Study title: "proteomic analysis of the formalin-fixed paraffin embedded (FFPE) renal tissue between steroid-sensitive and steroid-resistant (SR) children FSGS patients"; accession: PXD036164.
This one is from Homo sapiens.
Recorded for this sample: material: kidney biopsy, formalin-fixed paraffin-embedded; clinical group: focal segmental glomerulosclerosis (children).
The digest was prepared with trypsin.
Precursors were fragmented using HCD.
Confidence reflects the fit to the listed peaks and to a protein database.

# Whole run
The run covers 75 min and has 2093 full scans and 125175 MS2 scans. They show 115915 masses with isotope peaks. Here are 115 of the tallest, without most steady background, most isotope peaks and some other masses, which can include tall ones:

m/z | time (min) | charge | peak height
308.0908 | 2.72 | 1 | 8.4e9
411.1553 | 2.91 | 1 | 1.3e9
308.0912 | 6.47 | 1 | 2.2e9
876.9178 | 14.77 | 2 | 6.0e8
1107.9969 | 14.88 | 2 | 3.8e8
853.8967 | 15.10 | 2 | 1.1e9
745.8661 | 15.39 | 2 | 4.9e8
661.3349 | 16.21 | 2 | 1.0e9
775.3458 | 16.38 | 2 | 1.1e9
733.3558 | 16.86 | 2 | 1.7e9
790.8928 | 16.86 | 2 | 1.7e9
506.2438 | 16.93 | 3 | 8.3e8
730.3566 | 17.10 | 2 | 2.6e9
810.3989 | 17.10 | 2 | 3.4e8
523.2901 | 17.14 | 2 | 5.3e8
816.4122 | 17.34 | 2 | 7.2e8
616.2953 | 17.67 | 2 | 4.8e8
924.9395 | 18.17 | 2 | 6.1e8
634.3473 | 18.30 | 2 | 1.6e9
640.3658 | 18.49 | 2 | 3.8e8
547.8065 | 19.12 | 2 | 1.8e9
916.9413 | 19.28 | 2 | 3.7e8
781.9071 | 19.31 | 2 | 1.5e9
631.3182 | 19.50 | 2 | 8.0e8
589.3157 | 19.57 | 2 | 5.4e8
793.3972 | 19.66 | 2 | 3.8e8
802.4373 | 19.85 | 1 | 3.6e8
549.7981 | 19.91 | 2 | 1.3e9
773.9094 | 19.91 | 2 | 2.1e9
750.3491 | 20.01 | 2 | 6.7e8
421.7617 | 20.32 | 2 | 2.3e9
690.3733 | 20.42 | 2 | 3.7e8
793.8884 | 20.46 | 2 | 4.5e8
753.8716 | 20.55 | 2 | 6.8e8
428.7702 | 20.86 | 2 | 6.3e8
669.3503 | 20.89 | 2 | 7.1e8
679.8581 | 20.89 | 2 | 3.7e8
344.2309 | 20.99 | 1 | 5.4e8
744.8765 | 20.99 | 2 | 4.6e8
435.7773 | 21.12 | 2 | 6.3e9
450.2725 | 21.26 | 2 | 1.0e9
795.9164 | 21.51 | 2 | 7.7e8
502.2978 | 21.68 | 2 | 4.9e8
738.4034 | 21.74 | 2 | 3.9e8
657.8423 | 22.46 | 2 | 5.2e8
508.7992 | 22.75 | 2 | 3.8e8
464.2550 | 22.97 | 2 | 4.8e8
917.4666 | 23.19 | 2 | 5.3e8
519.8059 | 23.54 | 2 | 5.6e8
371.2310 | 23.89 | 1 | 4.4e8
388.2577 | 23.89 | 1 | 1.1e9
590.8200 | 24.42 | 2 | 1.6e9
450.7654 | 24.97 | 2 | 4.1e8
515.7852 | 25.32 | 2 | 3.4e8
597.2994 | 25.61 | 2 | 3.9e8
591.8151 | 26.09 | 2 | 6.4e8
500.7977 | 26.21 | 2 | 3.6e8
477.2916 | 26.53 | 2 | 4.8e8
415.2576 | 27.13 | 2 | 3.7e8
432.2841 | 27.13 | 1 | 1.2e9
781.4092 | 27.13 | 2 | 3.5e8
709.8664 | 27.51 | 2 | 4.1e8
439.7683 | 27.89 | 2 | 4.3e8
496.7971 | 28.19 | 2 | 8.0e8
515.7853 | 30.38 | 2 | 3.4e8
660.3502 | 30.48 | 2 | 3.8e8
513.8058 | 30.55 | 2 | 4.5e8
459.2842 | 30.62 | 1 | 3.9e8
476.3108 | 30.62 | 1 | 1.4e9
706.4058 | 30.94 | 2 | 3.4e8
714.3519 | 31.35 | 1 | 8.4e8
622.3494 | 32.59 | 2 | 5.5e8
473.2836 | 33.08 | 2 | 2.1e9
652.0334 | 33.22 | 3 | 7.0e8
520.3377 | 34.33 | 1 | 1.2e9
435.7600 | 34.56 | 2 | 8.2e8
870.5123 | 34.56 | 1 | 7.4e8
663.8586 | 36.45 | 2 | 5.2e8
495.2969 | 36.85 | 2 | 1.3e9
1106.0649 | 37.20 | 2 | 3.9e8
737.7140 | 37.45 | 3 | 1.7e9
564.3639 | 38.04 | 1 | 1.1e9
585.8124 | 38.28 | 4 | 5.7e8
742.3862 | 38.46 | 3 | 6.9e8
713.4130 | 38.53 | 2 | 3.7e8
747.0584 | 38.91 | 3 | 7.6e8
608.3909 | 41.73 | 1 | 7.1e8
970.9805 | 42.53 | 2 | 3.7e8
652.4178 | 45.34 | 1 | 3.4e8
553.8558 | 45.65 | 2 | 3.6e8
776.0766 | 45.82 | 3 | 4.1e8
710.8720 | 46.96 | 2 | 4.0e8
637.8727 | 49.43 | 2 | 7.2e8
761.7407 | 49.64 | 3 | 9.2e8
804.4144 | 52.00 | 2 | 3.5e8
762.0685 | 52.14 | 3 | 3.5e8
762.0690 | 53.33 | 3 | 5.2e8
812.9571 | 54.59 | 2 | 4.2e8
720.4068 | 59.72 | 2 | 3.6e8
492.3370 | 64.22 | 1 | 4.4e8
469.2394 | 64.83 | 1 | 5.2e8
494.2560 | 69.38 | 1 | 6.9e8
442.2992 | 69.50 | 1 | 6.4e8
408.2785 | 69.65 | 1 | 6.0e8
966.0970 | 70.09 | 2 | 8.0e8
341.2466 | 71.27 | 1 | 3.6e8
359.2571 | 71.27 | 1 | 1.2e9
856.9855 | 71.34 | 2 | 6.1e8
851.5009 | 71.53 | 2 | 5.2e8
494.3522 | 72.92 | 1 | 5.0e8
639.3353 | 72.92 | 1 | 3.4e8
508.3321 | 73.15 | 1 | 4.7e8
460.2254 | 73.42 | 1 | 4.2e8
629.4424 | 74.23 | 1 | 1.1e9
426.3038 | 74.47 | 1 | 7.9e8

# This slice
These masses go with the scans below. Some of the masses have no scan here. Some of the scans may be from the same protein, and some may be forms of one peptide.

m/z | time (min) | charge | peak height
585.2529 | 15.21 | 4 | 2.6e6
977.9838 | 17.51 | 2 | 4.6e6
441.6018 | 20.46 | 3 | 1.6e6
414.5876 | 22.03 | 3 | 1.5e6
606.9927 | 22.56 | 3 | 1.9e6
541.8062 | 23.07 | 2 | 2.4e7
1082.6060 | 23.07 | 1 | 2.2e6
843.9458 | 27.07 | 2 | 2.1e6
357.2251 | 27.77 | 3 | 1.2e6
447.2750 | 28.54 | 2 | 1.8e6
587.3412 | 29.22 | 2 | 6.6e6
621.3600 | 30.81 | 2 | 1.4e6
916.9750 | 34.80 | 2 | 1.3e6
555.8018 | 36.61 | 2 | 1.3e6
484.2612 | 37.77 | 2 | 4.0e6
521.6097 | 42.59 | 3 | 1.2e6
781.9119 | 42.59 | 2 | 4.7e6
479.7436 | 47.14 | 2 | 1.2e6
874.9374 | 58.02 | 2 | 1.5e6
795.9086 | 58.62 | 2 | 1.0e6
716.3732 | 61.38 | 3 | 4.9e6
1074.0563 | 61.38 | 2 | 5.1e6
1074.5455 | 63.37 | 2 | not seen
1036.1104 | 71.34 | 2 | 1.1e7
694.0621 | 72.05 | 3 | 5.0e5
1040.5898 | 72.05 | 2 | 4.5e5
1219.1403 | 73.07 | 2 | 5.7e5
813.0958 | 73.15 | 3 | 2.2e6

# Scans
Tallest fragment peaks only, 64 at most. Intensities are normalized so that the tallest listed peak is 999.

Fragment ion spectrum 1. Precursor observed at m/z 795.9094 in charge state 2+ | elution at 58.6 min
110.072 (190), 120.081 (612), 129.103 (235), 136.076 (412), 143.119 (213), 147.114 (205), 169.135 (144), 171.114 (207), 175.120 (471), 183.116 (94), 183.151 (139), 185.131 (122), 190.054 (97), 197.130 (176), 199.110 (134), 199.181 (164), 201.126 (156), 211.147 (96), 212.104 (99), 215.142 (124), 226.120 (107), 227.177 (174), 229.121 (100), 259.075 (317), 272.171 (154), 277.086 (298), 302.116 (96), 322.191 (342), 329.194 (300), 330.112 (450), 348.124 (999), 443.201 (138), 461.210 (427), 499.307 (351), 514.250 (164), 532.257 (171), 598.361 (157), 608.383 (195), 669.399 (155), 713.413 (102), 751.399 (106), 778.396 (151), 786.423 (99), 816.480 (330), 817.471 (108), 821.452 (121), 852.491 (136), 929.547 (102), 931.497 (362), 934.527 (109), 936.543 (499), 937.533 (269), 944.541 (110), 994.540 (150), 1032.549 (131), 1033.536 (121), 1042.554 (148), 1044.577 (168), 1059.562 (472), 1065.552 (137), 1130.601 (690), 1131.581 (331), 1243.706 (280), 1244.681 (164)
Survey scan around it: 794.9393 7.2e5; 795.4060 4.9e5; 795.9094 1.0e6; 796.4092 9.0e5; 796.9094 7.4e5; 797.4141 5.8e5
Candidates:
1. (fo)-M(ox)TALAQDFAVGLGPR, 85%
Source protein: Carnitine O-palmitoyltransferase 1, liver isoform (CPT1A, P50416)
Ion assignments: 120.08 is imm(F), 143.12 is internal AV-CO, 171.11 is internal AV, 175.12 is y1, 185.13 is internal AL, 259.08 is b2-H2O, 272.17 is y2, 277.09 is b2, 329.19 is y3, 330.11 is b3-H2O, 348.12 is b3, 443.20 is b4-H2O, 461.21 is b4, 499.31 is y5, 598.36 is y6, 669.40 is y7, 816.48 is y8, 931.50 is y9, 1059.56 is y10, 1130.60 is y11

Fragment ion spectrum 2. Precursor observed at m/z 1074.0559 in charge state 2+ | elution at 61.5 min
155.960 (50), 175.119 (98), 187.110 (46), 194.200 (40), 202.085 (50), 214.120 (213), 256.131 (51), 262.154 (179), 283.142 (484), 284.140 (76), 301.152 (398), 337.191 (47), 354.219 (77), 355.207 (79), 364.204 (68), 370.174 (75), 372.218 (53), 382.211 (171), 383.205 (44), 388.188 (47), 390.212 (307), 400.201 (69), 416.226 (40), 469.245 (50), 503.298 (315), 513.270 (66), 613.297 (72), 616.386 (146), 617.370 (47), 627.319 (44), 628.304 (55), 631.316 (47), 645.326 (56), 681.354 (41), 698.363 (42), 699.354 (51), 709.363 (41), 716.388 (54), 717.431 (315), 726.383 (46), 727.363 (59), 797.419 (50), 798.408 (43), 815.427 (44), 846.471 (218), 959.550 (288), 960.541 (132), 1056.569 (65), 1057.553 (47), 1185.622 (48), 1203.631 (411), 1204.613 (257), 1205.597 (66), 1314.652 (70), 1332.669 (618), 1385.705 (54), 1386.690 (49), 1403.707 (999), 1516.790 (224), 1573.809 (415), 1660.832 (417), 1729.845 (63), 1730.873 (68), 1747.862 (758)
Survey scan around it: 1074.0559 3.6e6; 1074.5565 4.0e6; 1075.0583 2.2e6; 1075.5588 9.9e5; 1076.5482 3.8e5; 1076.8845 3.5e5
Candidates:
1. VNSVSSGLAEEDLETLLQSR, 99%
Source protein: Citramalyl-CoA lyase, mitochondrial (CLYBL, Q8N0X4)
Ion assignments: 175.12 is y1, 187.11 is internal SV, 202.09 is internal NS, 214.12 is b2, 262.15 is y2, 283.14 is b3-H2O, 301.15 is b3, 382.21 is b4-H2O, 390.21 is y3, 469.25 is b5-H2O, 503.30 is y4, 613.30 is b7-H2O, 616.39 is y5, 631.32 is b7, 717.43 is y6, 726.38 is b8-H2O, 727.36 is b8-NH3, 797.42 is b9-H2O, 798.41 is b9-NH3, 815.43 is b9, 846.47 is y7, 959.55 is y8, 1056.57 is y9-H2O, 1057.55 is y9-NH3, 1185.62 is y10-H2O, 1203.63 is y10, 1314.65 is y11-H2O, 1332.67 is y11, 1385.71 is y12-H2O, 1386.69 is y12-NH3, 1403.71 is y12, 1516.79 is y13, 1573.81 is y14, 1660.83 is y15, 1729.85 is y16-H2O, 1730.87 is y16-NH3, 1747.86 is y16

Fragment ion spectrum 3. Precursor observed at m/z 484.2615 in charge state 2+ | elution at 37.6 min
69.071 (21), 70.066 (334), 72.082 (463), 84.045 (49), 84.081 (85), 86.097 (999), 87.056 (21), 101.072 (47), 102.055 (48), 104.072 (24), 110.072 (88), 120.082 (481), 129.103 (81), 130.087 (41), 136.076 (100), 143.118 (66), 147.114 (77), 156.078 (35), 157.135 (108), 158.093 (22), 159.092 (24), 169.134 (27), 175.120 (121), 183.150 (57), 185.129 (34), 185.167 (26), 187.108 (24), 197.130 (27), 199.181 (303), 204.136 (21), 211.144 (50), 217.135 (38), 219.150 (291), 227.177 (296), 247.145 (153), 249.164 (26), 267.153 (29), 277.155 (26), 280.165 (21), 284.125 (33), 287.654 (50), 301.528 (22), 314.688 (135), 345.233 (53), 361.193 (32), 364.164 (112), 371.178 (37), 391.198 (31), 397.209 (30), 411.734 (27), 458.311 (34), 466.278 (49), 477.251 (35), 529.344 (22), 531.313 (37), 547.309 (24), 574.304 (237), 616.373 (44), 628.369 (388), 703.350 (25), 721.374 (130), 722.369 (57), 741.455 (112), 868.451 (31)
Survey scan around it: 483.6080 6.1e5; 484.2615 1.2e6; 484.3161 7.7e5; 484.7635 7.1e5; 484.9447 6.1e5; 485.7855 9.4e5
Candidates:
1. VFFPLC(cam)GK, 99%
Source protein: Thiopurine S-methyltransferase (TPMT, P51580)
Ion assignments: 70.07 is imm(P), 72.08 is imm(V), 84.08 is imm(K-NH3), 86.10 is imm(L/I), 120.08 is imm(F), 129.10 is y1-H2O, 130.09 is y1-NH3, 147.11 is y1, 183.15 is internal PL-CO, 187.11 is y2-NH3, 204.14 is y2, 211.14 is internal PL, 219.15 is a2, 247.15 is b2, 287.65 is y5++, 361.19 is y6++, 364.16 is y3, 371.18 is internal PLC(cam), 477.25 is y4, 574.30 is y5, 721.37 is y6, 868.45 is y7

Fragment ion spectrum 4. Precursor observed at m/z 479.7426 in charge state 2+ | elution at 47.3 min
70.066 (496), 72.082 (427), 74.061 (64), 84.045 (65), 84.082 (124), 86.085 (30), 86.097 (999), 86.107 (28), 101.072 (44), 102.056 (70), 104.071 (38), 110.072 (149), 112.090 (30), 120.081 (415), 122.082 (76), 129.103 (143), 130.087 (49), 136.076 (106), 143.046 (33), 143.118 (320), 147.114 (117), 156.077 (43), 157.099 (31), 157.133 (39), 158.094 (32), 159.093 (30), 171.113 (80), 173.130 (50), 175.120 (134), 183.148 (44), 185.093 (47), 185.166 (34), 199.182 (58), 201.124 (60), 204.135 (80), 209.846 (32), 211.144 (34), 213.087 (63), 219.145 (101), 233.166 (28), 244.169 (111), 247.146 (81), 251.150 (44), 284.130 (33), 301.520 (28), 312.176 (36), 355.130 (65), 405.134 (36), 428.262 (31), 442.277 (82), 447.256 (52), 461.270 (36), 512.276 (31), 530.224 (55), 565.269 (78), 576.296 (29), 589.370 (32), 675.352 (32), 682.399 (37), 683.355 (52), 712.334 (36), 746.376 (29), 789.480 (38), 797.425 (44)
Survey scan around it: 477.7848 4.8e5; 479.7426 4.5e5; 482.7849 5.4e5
Relative to scan 3, the neutral mass is about 9.04 Da lighter. The peaks in common include that scan's b2, y1 and y2. Moved by the same mass: scan 3's y3 to 355.13, y5 to 565.27, y6 to 712.33.
Candidates:
1. VFFPLC(triox)GK, 50%
Source protein: Thiopurine S-methyltransferase (TPMT, P51580), if the peptide is right
Ion assignments: 70.07 is imm(P), 72.08 is imm(V), 84.08 is imm(K-NH3), 86.10 is imm(L/I), 120.08 is imm(F), 129.10 is y1-H2O, 130.09 is y1-NH3, 147.11 is y1, 183.15 is internal PL-CO, 204.14 is y2, 211.14 is internal PL, 247.15 is b2, 355.13 is y3, 565.27 is y5, 712.33 is y6

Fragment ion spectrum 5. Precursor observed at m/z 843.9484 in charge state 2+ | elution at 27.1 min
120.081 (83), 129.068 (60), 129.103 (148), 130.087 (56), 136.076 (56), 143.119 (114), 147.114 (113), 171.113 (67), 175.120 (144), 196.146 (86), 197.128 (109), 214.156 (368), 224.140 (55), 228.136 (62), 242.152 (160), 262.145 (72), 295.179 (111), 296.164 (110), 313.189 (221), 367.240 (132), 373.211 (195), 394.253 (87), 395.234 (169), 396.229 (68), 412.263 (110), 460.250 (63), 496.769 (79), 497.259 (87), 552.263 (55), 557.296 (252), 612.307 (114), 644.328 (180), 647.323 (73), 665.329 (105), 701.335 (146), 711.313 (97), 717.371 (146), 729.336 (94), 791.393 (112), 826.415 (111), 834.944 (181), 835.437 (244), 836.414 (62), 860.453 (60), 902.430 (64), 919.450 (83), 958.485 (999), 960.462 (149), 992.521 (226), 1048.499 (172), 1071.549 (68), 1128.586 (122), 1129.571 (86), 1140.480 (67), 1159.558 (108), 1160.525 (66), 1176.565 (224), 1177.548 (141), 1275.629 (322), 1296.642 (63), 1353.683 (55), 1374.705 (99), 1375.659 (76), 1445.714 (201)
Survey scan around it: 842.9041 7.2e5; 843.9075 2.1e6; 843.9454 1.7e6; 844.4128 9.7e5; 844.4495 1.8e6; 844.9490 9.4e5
Candidates:
1. QIAVVQEQFSPSPEK, 99%
Source protein: Citramalyl-CoA lyase, mitochondrial (CLYBL, Q8N0X4)
Ion assignments: 120.08 is imm(F), 129.10 is y1-H2O, 130.09 is y1-NH3, 143.12 is internal AV-CO, 147.11 is y1, 171.11 is internal AV, 214.16 is a2, 224.14 is b2-H2O, 228.14 is internal VQ, 242.15 is b2, 295.18 is b3-H2O, 296.16 is b3-NH3, 313.19 is b3, 373.21 is y3, 394.25 is b4-H2O, 395.23 is b4-NH3, 412.26 is b4, 460.25 is y4, 557.30 is y5, 644.33 is y6, 791.39 is y7, 834.94 is parent-H2O++, 835.44 is parent-NH3++, 902.43 is y8-NH3, 919.45 is y8, 1048.50 is y9, 1176.57 is y10, 1275.63 is y11, 1296.64 is b12-H2O, 1374.71 is y12, 1445.71 is y13

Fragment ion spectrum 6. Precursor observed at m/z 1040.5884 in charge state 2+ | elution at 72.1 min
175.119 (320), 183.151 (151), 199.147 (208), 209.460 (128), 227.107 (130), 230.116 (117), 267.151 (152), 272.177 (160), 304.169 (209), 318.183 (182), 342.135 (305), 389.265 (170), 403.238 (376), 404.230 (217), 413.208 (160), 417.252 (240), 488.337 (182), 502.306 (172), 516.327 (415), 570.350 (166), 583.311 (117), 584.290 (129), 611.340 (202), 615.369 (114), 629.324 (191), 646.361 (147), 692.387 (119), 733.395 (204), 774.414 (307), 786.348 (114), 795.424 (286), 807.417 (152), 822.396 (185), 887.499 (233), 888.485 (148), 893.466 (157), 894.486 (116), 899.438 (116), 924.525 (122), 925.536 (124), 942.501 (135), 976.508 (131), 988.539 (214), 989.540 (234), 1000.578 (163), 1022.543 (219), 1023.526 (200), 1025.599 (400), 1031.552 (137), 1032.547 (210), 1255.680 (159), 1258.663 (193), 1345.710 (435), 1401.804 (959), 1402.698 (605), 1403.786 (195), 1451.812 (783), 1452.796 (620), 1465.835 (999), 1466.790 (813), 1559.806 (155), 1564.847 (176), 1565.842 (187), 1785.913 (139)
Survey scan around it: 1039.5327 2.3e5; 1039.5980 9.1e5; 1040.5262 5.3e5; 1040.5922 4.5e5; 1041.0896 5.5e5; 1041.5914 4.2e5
Candidates:
1. VVIGFVPLAEIM(ox)GYSTVLR, 90%
Source protein: Ribosome-releasing factor 2, mitochondrial (GFM2, Q969S9)
Ion assignments: 175.12 is y1, 199.15 is b2, 516.33 is b5, 584.29 is y10-NH3++, 733.40 is y13++, 774.41 is y14-NH3++, 795.42 is y7, 1025.60 is b10, 1564.85 is y14, 1565.84 is y14 M+1

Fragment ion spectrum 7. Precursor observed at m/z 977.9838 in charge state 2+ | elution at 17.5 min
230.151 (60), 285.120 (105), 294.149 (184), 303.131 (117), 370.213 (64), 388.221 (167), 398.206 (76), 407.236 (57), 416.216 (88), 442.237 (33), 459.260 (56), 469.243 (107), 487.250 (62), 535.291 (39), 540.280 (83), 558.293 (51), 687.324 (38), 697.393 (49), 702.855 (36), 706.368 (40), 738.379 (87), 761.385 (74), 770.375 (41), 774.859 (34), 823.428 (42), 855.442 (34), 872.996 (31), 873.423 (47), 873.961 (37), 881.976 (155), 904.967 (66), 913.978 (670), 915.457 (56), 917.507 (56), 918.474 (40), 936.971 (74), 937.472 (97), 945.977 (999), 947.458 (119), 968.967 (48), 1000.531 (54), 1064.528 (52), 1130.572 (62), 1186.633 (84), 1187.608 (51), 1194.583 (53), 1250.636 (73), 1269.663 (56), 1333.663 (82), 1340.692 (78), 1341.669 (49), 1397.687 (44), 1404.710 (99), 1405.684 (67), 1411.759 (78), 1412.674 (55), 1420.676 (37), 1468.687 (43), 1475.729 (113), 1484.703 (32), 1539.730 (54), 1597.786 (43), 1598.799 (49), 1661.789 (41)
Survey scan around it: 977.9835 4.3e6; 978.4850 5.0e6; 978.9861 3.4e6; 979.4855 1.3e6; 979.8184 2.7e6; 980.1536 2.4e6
Candidates:
1. SGTGIAAM(diox)SVMRPEQIM(ox)K, 30%
2. SGTGIAAMSVM(diox)RPEQIM(ox)K, 10%
Source protein: V-type proton ATPase 16 kDa proteolipid subunit c (ATP6V0C, P27449), if the peptide is right
Ion assignments, taking the likeliest candidate: 230.15 is y2-CH4SO, 285.12 is b4-H2O, 294.15 is y2, 303.13 is b4, 388.22 is a5, 398.21 is b5-H2O, 407.24 is y3, 416.22 is b5, 459.26 is a6, 469.24 is b6-H2O, 487.25 is b6, 535.29 is y4, 540.28 is b7-H2O, 558.29 is b7, 697.39 is y6-CH4SO, 761.39 is y6, 770.38 is y13++, 774.86 is b15++, 945.98 is parent-CH4SO++, 968.97 is parent-H2O++, 1130.57 is y9-NH3, 1194.58 is b12, 1333.66 is y11-CH4SO, 1420.68 is b14, 1468.69 is y12, 1475.73 is y13-CH4SO, 1539.73 is y13, 1661.79 is b16

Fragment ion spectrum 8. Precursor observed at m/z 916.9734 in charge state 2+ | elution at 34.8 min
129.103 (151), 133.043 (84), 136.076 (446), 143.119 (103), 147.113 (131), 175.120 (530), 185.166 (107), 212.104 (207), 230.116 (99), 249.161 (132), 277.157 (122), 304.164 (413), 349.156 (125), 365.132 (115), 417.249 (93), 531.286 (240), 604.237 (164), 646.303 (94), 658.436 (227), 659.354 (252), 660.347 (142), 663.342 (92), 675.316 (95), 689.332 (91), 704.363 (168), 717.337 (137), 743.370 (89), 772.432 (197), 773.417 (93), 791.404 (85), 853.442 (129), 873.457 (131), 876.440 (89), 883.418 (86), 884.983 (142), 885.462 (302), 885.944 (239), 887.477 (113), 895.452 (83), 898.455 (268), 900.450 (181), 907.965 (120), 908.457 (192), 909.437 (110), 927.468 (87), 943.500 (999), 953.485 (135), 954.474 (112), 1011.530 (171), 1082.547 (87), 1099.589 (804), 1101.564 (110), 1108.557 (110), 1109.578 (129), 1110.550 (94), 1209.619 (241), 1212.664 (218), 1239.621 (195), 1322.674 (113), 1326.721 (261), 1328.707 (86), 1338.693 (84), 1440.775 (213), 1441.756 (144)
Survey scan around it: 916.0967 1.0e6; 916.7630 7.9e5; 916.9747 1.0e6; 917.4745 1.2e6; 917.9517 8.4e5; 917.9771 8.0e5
Candidates:
1. ASAYNNLK(fo)GNLQNLER, 90%
Source protein: V-type proton ATPase subunit C 1 (ATP6V1C1, P21283)
Ion assignments: 136.08 is imm(Y), 175.12 is y1, 212.10 is b3-H2O, 230.12 is b3, 304.16 is y2, 417.25 is y3, 531.29 is y4, 604.24 is b6-NH3, 659.35 is y5, 717.34 is b7-NH3, 772.43 is y6, 907.97 is parent-H2O++, 908.46 is parent-NH3++, 943.50 is y8, 1082.55 is y9-NH3, 1099.59 is y9, 1212.66 is y10, 1326.72 is y11, 1440.78 is y12

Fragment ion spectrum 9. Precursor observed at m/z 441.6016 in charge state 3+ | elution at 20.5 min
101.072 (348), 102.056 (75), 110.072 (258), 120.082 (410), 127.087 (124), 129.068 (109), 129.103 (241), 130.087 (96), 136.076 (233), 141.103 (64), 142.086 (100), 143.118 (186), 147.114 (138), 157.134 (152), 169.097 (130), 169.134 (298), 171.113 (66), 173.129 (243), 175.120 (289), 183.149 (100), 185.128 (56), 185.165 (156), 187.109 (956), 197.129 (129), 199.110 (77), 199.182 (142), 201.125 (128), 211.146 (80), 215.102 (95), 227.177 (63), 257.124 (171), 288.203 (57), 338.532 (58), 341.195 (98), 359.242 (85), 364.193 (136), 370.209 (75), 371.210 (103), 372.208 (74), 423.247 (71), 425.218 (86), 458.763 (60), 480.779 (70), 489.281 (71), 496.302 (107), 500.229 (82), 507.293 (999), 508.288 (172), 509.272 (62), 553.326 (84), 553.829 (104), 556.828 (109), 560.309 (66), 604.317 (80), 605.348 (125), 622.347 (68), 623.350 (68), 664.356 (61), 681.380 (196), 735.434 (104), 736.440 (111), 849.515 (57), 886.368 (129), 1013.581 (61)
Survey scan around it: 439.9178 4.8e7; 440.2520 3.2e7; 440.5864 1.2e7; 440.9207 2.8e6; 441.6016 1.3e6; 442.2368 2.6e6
Candidates:
1. LPVPAVK(me)DTVNR, 85%
Source protein: Carnitine O-palmitoyltransferase 1, liver isoform (CPT1A, P50416)
Ion assignments: 175.12 is y1, 183.15 is a2, 211.15 is b2, 338.53 is y9+++, 371.21 is y3-NH3, 423.25 is y7++, 458.76 is y8++, 489.28 is y4, 507.29 is y9++, 556.83 is y10++, 605.35 is y11++, 1013.58 is y9

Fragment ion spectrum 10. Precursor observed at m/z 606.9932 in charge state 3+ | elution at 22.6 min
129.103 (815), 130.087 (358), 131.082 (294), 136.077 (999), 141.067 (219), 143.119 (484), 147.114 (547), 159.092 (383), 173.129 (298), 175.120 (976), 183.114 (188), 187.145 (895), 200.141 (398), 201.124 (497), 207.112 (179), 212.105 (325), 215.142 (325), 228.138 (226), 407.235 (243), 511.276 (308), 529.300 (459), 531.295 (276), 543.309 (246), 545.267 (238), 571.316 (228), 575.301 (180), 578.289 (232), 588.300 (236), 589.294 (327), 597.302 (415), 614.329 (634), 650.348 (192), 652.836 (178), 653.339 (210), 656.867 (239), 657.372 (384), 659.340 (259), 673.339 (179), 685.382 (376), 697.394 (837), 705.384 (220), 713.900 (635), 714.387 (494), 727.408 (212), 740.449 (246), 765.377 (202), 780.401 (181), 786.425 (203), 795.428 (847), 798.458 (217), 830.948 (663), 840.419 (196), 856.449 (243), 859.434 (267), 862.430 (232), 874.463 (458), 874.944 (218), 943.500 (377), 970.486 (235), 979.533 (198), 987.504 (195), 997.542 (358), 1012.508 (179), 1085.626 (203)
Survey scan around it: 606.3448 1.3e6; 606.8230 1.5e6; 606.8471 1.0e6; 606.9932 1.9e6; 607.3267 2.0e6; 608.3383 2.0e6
Against scan 8, this peptide measures about 13.97 Da lighter. The peaks in common include that scan's y1, y4 and y8. Moved by the same mass: scan 8's y9 to 1085.63.
Candidates:
1. ASAYNNLK(me)GNLQNLER, 90%
Source protein: V-type proton ATPase subunit C 1 (ATP6V1C1, P21283)
Ion assignments: 131.08 is a2, 136.08 is imm(Y), 141.07 is b2-H2O, 175.12 is y1, 212.11 is b3-H2O, 531.30 is y4, 543.31 is y9++, 656.87 is y11++, 657.37 is y11++ M+1, 705.38 is y12-NH3++, 713.90 is y12++, 786.43 is y13-H2O++, 795.43 is y13++, 830.95 is y14++, 859.43 is b8-NH3, 874.46 is y15++, 943.50 is y8, 1085.63 is y9

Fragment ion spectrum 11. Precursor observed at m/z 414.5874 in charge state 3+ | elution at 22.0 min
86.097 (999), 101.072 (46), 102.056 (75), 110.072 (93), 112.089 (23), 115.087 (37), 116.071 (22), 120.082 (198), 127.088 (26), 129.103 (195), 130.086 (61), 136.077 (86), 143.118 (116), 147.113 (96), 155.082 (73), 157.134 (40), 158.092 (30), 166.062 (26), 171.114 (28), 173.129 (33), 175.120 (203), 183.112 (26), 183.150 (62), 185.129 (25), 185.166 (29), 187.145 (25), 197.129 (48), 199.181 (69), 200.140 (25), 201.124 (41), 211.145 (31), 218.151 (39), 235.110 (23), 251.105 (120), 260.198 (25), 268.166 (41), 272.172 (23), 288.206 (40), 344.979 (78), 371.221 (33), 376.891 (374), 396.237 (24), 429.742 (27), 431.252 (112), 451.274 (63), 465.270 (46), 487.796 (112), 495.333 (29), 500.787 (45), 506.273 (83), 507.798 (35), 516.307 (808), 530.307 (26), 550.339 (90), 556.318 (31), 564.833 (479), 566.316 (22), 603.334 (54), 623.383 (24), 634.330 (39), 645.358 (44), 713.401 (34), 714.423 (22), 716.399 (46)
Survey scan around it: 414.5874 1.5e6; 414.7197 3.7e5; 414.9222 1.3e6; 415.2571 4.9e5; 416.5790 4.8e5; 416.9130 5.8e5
Candidates:
1. LPGLAK(me2)QPSFR, 90%
Source protein: Lysosomal protective protein (CTSA, P10619)
Ion assignments: 86.10 is imm(L/I), 101.07 is imm(Q), 112.09 is imm(R-NH3), 120.08 is imm(F), 127.09 is internal PG-CO, 143.12 is internal GL-CO, 155.08 is internal PG, 157.13 is internal LA-CO, 158.09 is y1-NH3, 171.11 is internal GL, 175.12 is y1, 183.15 is a2, 185.13 is internal LA, 211.15 is b2, 235.11 is internal SF, 268.17 is b3, 376.89 is y10+++, 431.25 is y7++, 487.80 is y8++, 495.33 is internal PGLAK(me2), 506.27 is y4, 507.80 is y9-NH3++, 516.31 is y9++, 556.32 is y10-NH3++, 564.83 is y10++, 634.33 is y5

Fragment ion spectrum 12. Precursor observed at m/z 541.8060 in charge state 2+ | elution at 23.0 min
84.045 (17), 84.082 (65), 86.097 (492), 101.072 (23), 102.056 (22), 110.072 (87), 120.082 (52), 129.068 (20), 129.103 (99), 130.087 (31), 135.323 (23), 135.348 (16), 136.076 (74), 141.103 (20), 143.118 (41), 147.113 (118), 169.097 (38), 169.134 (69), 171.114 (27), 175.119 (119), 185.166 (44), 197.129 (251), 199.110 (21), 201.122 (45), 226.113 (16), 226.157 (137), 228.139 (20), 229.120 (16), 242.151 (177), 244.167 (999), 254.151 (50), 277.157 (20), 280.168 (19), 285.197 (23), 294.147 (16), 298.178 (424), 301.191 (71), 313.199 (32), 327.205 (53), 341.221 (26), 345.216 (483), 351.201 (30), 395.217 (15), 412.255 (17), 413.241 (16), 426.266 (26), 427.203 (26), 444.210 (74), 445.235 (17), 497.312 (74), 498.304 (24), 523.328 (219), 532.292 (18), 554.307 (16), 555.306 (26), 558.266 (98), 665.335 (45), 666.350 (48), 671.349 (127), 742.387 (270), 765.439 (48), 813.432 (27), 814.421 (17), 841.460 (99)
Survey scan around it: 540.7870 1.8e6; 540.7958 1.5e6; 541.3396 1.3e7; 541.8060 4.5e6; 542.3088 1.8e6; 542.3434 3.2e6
Candidates:
1. GALVAINPGDR, 99%
Source protein: Thiopurine S-methyltransferase (TPMT, P51580)
Ion assignments: 86.10 is imm(L/I), 101.07 is a2, 129.07 is b2, 175.12 is y1, 242.15 is b3, 341.22 is b4, 412.26 is b5, 558.27 is y5, 671.35 is y6, 742.39 is y7, 841.46 is y8

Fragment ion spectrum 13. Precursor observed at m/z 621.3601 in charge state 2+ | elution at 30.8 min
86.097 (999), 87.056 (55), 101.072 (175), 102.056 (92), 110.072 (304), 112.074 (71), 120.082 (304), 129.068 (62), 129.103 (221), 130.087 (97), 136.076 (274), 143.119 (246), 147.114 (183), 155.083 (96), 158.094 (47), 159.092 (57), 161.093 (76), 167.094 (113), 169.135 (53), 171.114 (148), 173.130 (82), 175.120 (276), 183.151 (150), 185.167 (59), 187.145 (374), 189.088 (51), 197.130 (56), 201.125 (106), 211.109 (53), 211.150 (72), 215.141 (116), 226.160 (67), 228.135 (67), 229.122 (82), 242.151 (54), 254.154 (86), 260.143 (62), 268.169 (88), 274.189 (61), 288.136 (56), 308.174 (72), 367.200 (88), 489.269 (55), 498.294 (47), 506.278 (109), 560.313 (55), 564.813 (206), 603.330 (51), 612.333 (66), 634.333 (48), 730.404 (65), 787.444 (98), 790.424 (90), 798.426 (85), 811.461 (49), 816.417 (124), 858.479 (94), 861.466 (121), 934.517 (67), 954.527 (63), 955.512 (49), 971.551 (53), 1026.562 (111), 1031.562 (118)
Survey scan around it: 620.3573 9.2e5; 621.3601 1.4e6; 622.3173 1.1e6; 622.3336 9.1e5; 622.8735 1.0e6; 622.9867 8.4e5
Same neutral mass as scan 11, in a different charge state, but 9 min later. A modification may sit on another residue here, which would move the fragments between the two sites. The peaks in common include that scan's b3, y1, y4 and y5.
Candidates:
1. LPGLAK(fo)QPSFR, 90%
Source protein: Lysosomal protective protein (CTSA, P10619)
Ion assignments: 86.10 is imm(L/I), 101.07 is imm(Q), 120.08 is imm(F), 158.09 is y1-NH3, 175.12 is y1, 183.15 is a2, 242.15 is internal GLA, 268.17 is b3, 506.28 is y4, 564.81 is y10++, 634.33 is y5, 790.42 is y6, 861.47 is y7, 1031.56 is y9

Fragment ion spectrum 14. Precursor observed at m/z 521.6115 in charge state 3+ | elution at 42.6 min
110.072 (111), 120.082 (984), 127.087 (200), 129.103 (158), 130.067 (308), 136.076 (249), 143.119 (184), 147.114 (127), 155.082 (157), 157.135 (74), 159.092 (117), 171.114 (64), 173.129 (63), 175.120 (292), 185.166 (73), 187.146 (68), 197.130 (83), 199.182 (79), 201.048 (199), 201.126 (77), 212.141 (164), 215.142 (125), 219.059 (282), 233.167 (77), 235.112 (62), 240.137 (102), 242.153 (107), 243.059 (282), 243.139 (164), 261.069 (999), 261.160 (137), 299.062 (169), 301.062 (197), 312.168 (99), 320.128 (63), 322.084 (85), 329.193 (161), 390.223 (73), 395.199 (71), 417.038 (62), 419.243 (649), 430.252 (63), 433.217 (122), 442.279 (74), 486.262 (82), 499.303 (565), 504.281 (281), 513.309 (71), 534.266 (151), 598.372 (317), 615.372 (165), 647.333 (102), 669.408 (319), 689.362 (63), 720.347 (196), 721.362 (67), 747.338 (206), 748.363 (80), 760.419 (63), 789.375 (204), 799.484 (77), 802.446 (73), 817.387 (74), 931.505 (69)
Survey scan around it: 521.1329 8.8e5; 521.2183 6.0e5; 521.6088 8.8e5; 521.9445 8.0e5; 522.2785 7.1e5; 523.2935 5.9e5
Relative to scan 1, this peptide measures about 27.99 Da lighter. Shared peaks include that scan's y1, y3, y5, y6, y7 and y9. Shifted by that mass: scan 1's b3 to 320.13, b4 to 433.22.
Candidates:
1. M(ox)TALAQDFAVGLGPR, 99%
Source protein: Carnitine O-palmitoyltransferase 1, liver isoform (CPT1A, P50416)
Ion assignments: 120.08 is imm(F), 175.12 is y1, 312.17 is y3-NH3, 320.13 is b3, 329.19 is y3, 433.22 is b4, 442.28 is y4, 499.30 is y5, 598.37 is y6, 669.41 is y7, 747.34 is b7, 931.51 is y9

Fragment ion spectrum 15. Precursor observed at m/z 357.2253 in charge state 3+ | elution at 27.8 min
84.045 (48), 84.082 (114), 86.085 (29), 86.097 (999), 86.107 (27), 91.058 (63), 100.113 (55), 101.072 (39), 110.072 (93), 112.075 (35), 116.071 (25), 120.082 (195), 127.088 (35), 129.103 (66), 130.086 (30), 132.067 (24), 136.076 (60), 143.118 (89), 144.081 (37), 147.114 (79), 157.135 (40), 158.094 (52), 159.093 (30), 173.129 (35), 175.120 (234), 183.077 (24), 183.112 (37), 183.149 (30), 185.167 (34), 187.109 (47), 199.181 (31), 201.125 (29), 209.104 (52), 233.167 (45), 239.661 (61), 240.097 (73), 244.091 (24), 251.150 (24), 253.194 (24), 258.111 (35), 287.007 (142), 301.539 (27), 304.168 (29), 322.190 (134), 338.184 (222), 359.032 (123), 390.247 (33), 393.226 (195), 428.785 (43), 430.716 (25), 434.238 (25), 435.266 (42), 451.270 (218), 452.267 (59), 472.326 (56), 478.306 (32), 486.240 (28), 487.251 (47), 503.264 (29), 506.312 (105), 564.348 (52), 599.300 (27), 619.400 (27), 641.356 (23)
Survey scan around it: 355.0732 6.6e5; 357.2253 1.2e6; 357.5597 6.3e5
Candidates:
1. AIHAILLYR, 99%
Source protein: Carnitine O-palmitoyltransferase 1, liver isoform (CPT1A, P50416)
Ion assignments: 86.10 is imm(L/I), 110.07 is imm(H), 136.08 is imm(Y), 157.14 is a2, 158.09 is y1-NH3, 175.12 is y1, 209.10 is internal HA, 251.15 is internal IH, 322.19 is b3, 338.18 is y2, 393.23 is b4, 434.24 is y3-NH3, 451.27 is y3, 506.31 is b5, 564.35 is y4, 619.40 is b6

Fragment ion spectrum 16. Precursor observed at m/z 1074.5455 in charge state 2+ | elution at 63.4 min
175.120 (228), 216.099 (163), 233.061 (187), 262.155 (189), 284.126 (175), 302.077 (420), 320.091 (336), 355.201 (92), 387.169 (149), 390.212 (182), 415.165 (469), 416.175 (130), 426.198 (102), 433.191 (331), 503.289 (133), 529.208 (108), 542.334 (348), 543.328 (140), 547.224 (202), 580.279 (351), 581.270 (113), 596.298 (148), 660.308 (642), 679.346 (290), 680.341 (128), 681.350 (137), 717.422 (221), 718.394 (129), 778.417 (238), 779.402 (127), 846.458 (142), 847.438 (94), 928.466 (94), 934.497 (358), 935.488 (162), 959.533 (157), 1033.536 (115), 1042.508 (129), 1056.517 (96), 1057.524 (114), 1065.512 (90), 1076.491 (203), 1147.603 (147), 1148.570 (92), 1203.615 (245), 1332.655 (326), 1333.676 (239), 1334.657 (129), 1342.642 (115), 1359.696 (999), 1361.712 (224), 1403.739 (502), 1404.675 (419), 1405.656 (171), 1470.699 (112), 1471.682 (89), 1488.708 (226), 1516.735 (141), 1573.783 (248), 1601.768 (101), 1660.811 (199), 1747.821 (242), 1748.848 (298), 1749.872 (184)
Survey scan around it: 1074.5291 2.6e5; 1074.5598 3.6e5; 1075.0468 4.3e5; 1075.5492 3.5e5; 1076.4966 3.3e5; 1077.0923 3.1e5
Against scan 2, the neutral mass is about 0.98 Da heavier. The peaks in common include that scan's y4, y6, y7, y8, y10, y11, y14 and y15.
Candidates:
1. VN(deam)SVSSGLAEEDLETLLQSR, 90%
Source protein: Citramalyl-CoA lyase, mitochondrial (CLYBL, Q8N0X4)
Ion assignments: 175.12 is y1, 262.16 is y2, 284.13 is b3-H2O, 390.21 is y3, 503.29 is y4, 717.42 is y6, 778.42 is y14-H2O++, 846.46 is y7, 959.53 is y8, 1065.51 is parent-H2O++, 1203.62 is y10, 1332.66 is y11, 1573.78 is y14, 1660.81 is y15

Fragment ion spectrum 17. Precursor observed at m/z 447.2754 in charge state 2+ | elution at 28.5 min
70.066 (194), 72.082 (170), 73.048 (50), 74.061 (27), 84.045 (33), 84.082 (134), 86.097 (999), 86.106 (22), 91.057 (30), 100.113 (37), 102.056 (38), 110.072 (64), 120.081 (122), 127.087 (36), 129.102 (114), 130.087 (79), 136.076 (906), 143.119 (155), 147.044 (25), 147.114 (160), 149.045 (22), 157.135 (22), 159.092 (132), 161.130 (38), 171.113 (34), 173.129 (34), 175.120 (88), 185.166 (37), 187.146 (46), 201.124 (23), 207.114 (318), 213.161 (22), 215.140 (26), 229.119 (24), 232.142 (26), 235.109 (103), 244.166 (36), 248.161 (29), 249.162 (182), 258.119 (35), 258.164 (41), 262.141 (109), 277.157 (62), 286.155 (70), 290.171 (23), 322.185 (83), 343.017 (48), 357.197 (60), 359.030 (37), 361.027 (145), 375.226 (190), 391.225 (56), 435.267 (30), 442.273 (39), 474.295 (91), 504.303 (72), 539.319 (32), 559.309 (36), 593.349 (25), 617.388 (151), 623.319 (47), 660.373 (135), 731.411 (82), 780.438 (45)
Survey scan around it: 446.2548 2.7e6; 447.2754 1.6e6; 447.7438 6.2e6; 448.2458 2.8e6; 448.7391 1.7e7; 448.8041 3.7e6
Candidates:
1. LYLLTE(me)K, 75%
Source protein: Thiopurine S-methyltransferase (TPMT, P51580), if the peptide is right
Ion assignments: 74.06 is imm(T), 84.08 is imm(K-NH3), 86.10 is imm(L/I), 129.10 is y1-H2O, 130.09 is y1-NH3, 136.08 is imm(Y), 147.11 is y1, 187.15 is internal LT-CO, 215.14 is internal LT, 249.16 is a2, 277.16 is b2, 290.17 is y2, 391.23 is y3, 504.30 is y4, 617.39 is y5, 780.44 is y6

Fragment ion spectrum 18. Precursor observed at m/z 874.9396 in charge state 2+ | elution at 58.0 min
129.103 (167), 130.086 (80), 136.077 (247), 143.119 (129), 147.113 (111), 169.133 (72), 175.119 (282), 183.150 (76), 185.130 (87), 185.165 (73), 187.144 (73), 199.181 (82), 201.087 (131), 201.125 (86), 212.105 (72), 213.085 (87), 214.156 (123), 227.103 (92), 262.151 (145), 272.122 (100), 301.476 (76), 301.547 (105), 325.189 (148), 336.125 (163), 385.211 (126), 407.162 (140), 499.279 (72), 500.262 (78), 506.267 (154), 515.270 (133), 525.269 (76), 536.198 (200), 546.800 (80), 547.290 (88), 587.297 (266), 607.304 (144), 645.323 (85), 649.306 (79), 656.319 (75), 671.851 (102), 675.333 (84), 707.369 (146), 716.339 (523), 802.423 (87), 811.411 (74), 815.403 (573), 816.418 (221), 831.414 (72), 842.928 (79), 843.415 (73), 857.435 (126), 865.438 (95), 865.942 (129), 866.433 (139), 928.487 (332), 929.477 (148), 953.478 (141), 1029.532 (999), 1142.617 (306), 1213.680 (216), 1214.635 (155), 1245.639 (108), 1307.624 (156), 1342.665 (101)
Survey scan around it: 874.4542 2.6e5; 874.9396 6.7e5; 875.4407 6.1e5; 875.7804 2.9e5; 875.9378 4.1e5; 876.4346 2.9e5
Candidates:
1. AC(triox)LAEAITLVESTHSR, 85%
Source protein: Methylmalonic aciduria type A protein, mitochondrial (MMAA, Q8IVH4)
Ion assignments: 175.12 is y1, 185.13 is internal LA, 201.09 is internal AE, 262.15 is y2, 336.13 is b3, 385.21 is internal LAEA, 407.16 is b4, 500.26 is y4, 506.27 is y9-H2O++, 515.27 is y9++, 536.20 is b5, 587.30 is y5, 671.85 is y12++, 707.37 is y13++, 716.34 is y6, 815.40 is y7, 928.49 is y8, 1029.53 is y9, 1142.62 is y10

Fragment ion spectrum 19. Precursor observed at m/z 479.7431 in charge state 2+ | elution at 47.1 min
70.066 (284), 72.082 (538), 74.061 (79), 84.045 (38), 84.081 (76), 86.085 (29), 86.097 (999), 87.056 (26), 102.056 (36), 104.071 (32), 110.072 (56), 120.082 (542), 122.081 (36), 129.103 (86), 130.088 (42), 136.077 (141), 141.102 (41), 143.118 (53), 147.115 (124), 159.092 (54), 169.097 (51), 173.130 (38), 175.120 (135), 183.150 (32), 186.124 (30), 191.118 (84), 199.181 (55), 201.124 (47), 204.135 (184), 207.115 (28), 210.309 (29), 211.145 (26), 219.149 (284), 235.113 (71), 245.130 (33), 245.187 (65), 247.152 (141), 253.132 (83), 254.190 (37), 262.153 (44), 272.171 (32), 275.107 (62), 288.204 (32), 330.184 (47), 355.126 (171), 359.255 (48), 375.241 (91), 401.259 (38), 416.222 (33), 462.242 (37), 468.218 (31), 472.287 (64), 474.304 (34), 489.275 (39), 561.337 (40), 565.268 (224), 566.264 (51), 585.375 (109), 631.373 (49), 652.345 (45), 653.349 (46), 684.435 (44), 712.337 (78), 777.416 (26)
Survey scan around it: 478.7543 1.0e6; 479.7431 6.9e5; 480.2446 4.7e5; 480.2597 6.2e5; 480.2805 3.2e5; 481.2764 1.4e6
Against scan 3, this peptide measures about 9.04 Da lighter. The peaks in common include that scan's y1 and y2. Shifted by that mass: scan 3's y3 to 355.13, y4 to 468.22, y5 to 565.27, y6 to 712.34.
Candidates:
1. VFFPLC(triox)GK, 90%
Source protein: Thiopurine S-methyltransferase (TPMT, P51580)
Ion assignments: 70.07 is imm(P), 72.08 is imm(V), 84.08 is imm(K-NH3), 86.10 is imm(L/I), 120.08 is imm(F), 129.10 is y1-H2O, 130.09 is y1-NH3, 147.12 is y1, 183.15 is internal PL-CO, 186.12 is y2-H2O, 204.14 is y2, 211.15 is internal PL, 219.15 is a2, 245.13 is internal FP, 355.13 is y3, 468.22 is y4, 565.27 is y5, 712.34 is y6

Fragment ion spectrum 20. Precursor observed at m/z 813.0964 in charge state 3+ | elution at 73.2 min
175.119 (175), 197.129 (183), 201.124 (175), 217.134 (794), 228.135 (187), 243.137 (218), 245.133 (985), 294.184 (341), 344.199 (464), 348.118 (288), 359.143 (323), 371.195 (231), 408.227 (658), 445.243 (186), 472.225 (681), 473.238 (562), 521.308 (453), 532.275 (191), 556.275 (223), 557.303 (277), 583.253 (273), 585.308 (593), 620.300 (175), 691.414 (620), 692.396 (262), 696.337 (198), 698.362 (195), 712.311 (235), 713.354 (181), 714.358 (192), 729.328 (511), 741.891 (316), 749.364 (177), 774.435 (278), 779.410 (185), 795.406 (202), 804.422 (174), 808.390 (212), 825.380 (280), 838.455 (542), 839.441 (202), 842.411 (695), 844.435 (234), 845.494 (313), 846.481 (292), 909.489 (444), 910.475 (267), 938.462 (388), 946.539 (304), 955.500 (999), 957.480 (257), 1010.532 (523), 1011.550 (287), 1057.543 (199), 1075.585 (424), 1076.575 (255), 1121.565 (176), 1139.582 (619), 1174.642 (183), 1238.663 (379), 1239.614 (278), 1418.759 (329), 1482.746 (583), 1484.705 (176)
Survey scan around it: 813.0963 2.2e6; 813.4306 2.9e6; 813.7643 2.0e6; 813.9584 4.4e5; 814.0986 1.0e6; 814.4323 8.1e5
Candidates:
1. LEQPM(ox)NLIPFVETAM(ox)GLLNFK, 99%
Source protein: Citramalyl-CoA lyase, mitochondrial (CLYBL, Q8N0X4)
Ion assignments: 228.14 is internal NL, 243.14 is b2, 294.18 is y2, 344.20 is internal PFV, 371.20 is b3, 408.23 is y3, 472.23 is internal PM(ox)NL, 521.31 is y4, 585.31 is internal PM(ox)NLI, 691.41 is y6, 712.31 is b6-NH3, 729.33 is b6, 741.89 is y13++, 825.38 is b7-NH3, 838.46 is y7, 842.41 is b7, 845.49 is y8-CH4SO, 909.49 is y8, 938.46 is b8-NH3, 946.54 is y9-CH4SO, 955.50 is b8, 1010.53 is y9, 1075.59 is y10-CH4SO, 1121.57 is y10-H2O, 1139.58 is y10, 1238.66 is y11

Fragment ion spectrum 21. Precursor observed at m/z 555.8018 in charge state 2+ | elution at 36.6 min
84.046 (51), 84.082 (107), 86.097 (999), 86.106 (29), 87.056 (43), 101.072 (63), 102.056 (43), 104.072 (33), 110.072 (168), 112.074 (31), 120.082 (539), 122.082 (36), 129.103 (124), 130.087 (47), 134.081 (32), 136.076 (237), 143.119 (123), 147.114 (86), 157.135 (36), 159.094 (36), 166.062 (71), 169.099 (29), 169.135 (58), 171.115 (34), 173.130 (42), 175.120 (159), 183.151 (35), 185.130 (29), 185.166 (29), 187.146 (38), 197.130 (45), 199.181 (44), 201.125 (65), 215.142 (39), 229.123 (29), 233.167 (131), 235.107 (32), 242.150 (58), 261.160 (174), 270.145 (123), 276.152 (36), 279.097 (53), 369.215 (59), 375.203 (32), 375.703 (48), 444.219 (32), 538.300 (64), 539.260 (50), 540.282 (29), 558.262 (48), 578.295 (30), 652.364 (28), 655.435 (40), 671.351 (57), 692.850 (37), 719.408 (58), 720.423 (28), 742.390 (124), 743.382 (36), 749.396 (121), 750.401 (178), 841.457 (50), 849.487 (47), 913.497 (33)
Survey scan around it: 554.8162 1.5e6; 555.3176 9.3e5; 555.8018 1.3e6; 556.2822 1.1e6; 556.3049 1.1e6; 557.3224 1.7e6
Compared with scan 12, the neutral mass is about 27.99 Da heavier. Recurring here: scan 12's y1, y5, y6, y7 and y8. Shifted by that mass: that scan's b3 to 270.15, b4 to 369.22.
Candidates:
1. (fo)-GALVAINPGDR, 50%
Source protein: Thiopurine S-methyltransferase (TPMT, P51580), if the peptide is right
Ion assignments: 86.10 is imm(L/I), 87.06 is imm(N), 175.12 is y1, 242.15 is a3, 270.15 is b3, 369.22 is b4, 444.22 is y4, 558.26 is y5, 671.35 is y6, 742.39 is y7, 841.46 is y8

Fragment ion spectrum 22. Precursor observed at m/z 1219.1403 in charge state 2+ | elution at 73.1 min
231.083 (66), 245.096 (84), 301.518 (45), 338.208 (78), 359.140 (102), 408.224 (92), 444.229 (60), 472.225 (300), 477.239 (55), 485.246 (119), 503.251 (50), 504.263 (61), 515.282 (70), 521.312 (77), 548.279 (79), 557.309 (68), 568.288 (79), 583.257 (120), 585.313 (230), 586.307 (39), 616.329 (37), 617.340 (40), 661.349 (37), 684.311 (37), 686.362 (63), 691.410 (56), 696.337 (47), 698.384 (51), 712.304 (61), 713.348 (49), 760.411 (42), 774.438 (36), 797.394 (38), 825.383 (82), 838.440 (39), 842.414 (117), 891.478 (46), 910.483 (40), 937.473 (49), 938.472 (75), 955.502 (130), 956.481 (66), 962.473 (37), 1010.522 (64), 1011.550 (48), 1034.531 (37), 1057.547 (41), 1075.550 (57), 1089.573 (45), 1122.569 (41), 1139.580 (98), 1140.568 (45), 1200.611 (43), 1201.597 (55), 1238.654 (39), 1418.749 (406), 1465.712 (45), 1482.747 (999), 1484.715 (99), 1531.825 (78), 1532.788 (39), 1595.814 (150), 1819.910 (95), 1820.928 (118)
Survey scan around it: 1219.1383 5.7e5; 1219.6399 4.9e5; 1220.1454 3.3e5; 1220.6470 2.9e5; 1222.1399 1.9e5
The same neutral mass as scan 20, in a different charge state and at about the same time. Shared peaks include that scan's b8, y3, y4, y6, y7, y9, y10 and y11.
Candidates:
1. LEQPM(ox)NLIPFVETAM(ox)GLLNFK, 90%
Source protein: Citramalyl-CoA lyase, mitochondrial (CLYBL, Q8N0X4)
Ion assignments: 359.14 is internal PM(ox)N, 408.22 is y3, 472.23 is internal PM(ox)NL, 521.31 is y4, 691.41 is y6, 712.30 is b6-NH3, 825.38 is b7-NH3, 838.44 is y7, 842.41 is b7, 937.47 is b8-H2O, 938.47 is b8-NH3, 955.50 is b8, 1010.52 is y9, 1034.53 is b9-H2O, 1089.57 is y19-NH3++, 1122.57 is y10-NH3, 1139.58 is y10, 1238.65 is y11, 1465.71 is y13-NH3, 1482.75 is y13

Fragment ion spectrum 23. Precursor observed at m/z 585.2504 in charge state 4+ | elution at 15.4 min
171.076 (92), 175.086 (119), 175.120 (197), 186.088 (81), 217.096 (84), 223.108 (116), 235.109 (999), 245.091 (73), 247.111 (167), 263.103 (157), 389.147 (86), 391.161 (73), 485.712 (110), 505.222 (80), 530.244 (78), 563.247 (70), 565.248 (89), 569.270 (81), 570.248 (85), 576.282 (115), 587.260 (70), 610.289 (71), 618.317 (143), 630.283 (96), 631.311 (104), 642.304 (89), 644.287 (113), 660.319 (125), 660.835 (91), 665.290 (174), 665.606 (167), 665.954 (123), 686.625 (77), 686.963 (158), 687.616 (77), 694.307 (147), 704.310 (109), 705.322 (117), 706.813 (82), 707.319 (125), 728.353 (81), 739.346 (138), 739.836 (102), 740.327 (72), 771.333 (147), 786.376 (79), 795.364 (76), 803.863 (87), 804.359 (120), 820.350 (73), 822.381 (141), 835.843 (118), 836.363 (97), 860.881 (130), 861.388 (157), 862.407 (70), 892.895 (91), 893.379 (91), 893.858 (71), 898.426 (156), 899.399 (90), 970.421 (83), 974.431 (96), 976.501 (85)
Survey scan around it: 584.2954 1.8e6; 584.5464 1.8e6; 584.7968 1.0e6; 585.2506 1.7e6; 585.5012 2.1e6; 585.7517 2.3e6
Candidates:
1. DFQYNEEEM(ox)KADKEEM(ox)NR, 90%
Source protein: V-type proton ATPase subunit C 1 (ATP6V1C1, P21283)
Ion assignments: 175.12 is y1, 235.11 is a2, 245.09 is b2-H2O, 263.10 is b2, 391.16 is b3, 565.25 is y4, 630.28 is y5-CH4SO, 706.81 is y11++, 707.32 is y11++ M+1, 771.33 is y12++, 804.36 is y6-H2O, 822.38 is y6

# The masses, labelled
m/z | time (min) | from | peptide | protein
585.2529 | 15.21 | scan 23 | DFQYNEEEM(ox)KADKEEM(ox)NR | ATP6V1C1
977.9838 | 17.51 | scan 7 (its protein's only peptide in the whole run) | SGTGIAAM(diox)SVMRPEQIM(ox)K (only a guess) | ATP6V0C, if the peptide is right (rests on one peptide)
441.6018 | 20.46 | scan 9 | LPVPAVK(me)DTVNR | CPT1A
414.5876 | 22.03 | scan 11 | LPGLAK(me2)QPSFR | CTSA
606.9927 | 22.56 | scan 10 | ASAYNNLK(me)GNLQNLER | ATP6V1C1
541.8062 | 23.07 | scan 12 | GALVAINPGDR | TPMT
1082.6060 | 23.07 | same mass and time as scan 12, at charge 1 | GALVAINPGDR | TPMT
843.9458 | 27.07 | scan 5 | QIAVVQEQFSPSPEK | CLYBL
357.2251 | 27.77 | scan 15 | AIHAILLYR | CPT1A
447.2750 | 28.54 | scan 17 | LYLLTE(me)K (uncertain) | TPMT, if the peptide is right
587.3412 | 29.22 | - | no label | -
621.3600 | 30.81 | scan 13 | LPGLAK(fo)QPSFR | CTSA
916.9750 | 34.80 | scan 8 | ASAYNNLK(fo)GNLQNLER | ATP6V1C1
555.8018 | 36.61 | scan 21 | (fo)-GALVAINPGDR (uncertain) | TPMT, if the peptide is right
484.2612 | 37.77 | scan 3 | VFFPLC(cam)GK | TPMT
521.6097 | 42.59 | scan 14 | M(ox)TALAQDFAVGLGPR | CPT1A
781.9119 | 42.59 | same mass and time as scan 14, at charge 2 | M(ox)TALAQDFAVGLGPR | CPT1A
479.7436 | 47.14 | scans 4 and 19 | VFFPLC(triox)GK | TPMT
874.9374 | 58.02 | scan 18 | AC(triox)LAEAITLVESTHSR | MMAA
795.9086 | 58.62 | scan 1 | (fo)-M(ox)TALAQDFAVGLGPR | CPT1A
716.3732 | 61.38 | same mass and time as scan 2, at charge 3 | VNSVSSGLAEEDLETLLQSR | CLYBL
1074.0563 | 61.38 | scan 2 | VNSVSSGLAEEDLETLLQSR | CLYBL
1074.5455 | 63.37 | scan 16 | VN(deam)SVSSGLAEEDLETLLQSR | CLYBL
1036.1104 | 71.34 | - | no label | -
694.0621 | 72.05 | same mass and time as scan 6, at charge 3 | VVIGFVPLAEIM(ox)GYSTVLR | GFM2
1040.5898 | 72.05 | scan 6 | VVIGFVPLAEIM(ox)GYSTVLR | GFM2
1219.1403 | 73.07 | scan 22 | LEQPM(ox)NLIPFVETAM(ox)GLLNFK | CLYBL
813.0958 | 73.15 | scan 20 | LEQPM(ox)NLIPFVETAM(ox)GLLNFK | CLYBL

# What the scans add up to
- Scans 1, 9, 14 and 15: 3 peptides of Carnitine O-palmitoyltransferase 1, liver isoform (CPT1A, P50416). These scans cover residues 174-185, 202-216 and 275-283 of its 773 residues.
- Scans 2, 5, 16, 20 and 22: 3 peptides of Citramalyl-CoA lyase, mitochondrial (CLYBL, Q8N0X4). These scans cover residues 108-127, 160-180 and 276-290 of its 340 residues.
- Scans 3, 12 and 19: 2 peptides of Thiopurine S-methyltransferase (TPMT, P51580). These scans cover residues 65-72 and 153-163 of its 245 residues. Scans 4, 17 and 21 may belong here too.
- Scans 8, 10 and 23: 2 peptides of V-type proton ATPase subunit C 1 (ATP6V1C1, P21283). These scans cover residues 140-155 and 250-267 of its 382 residues.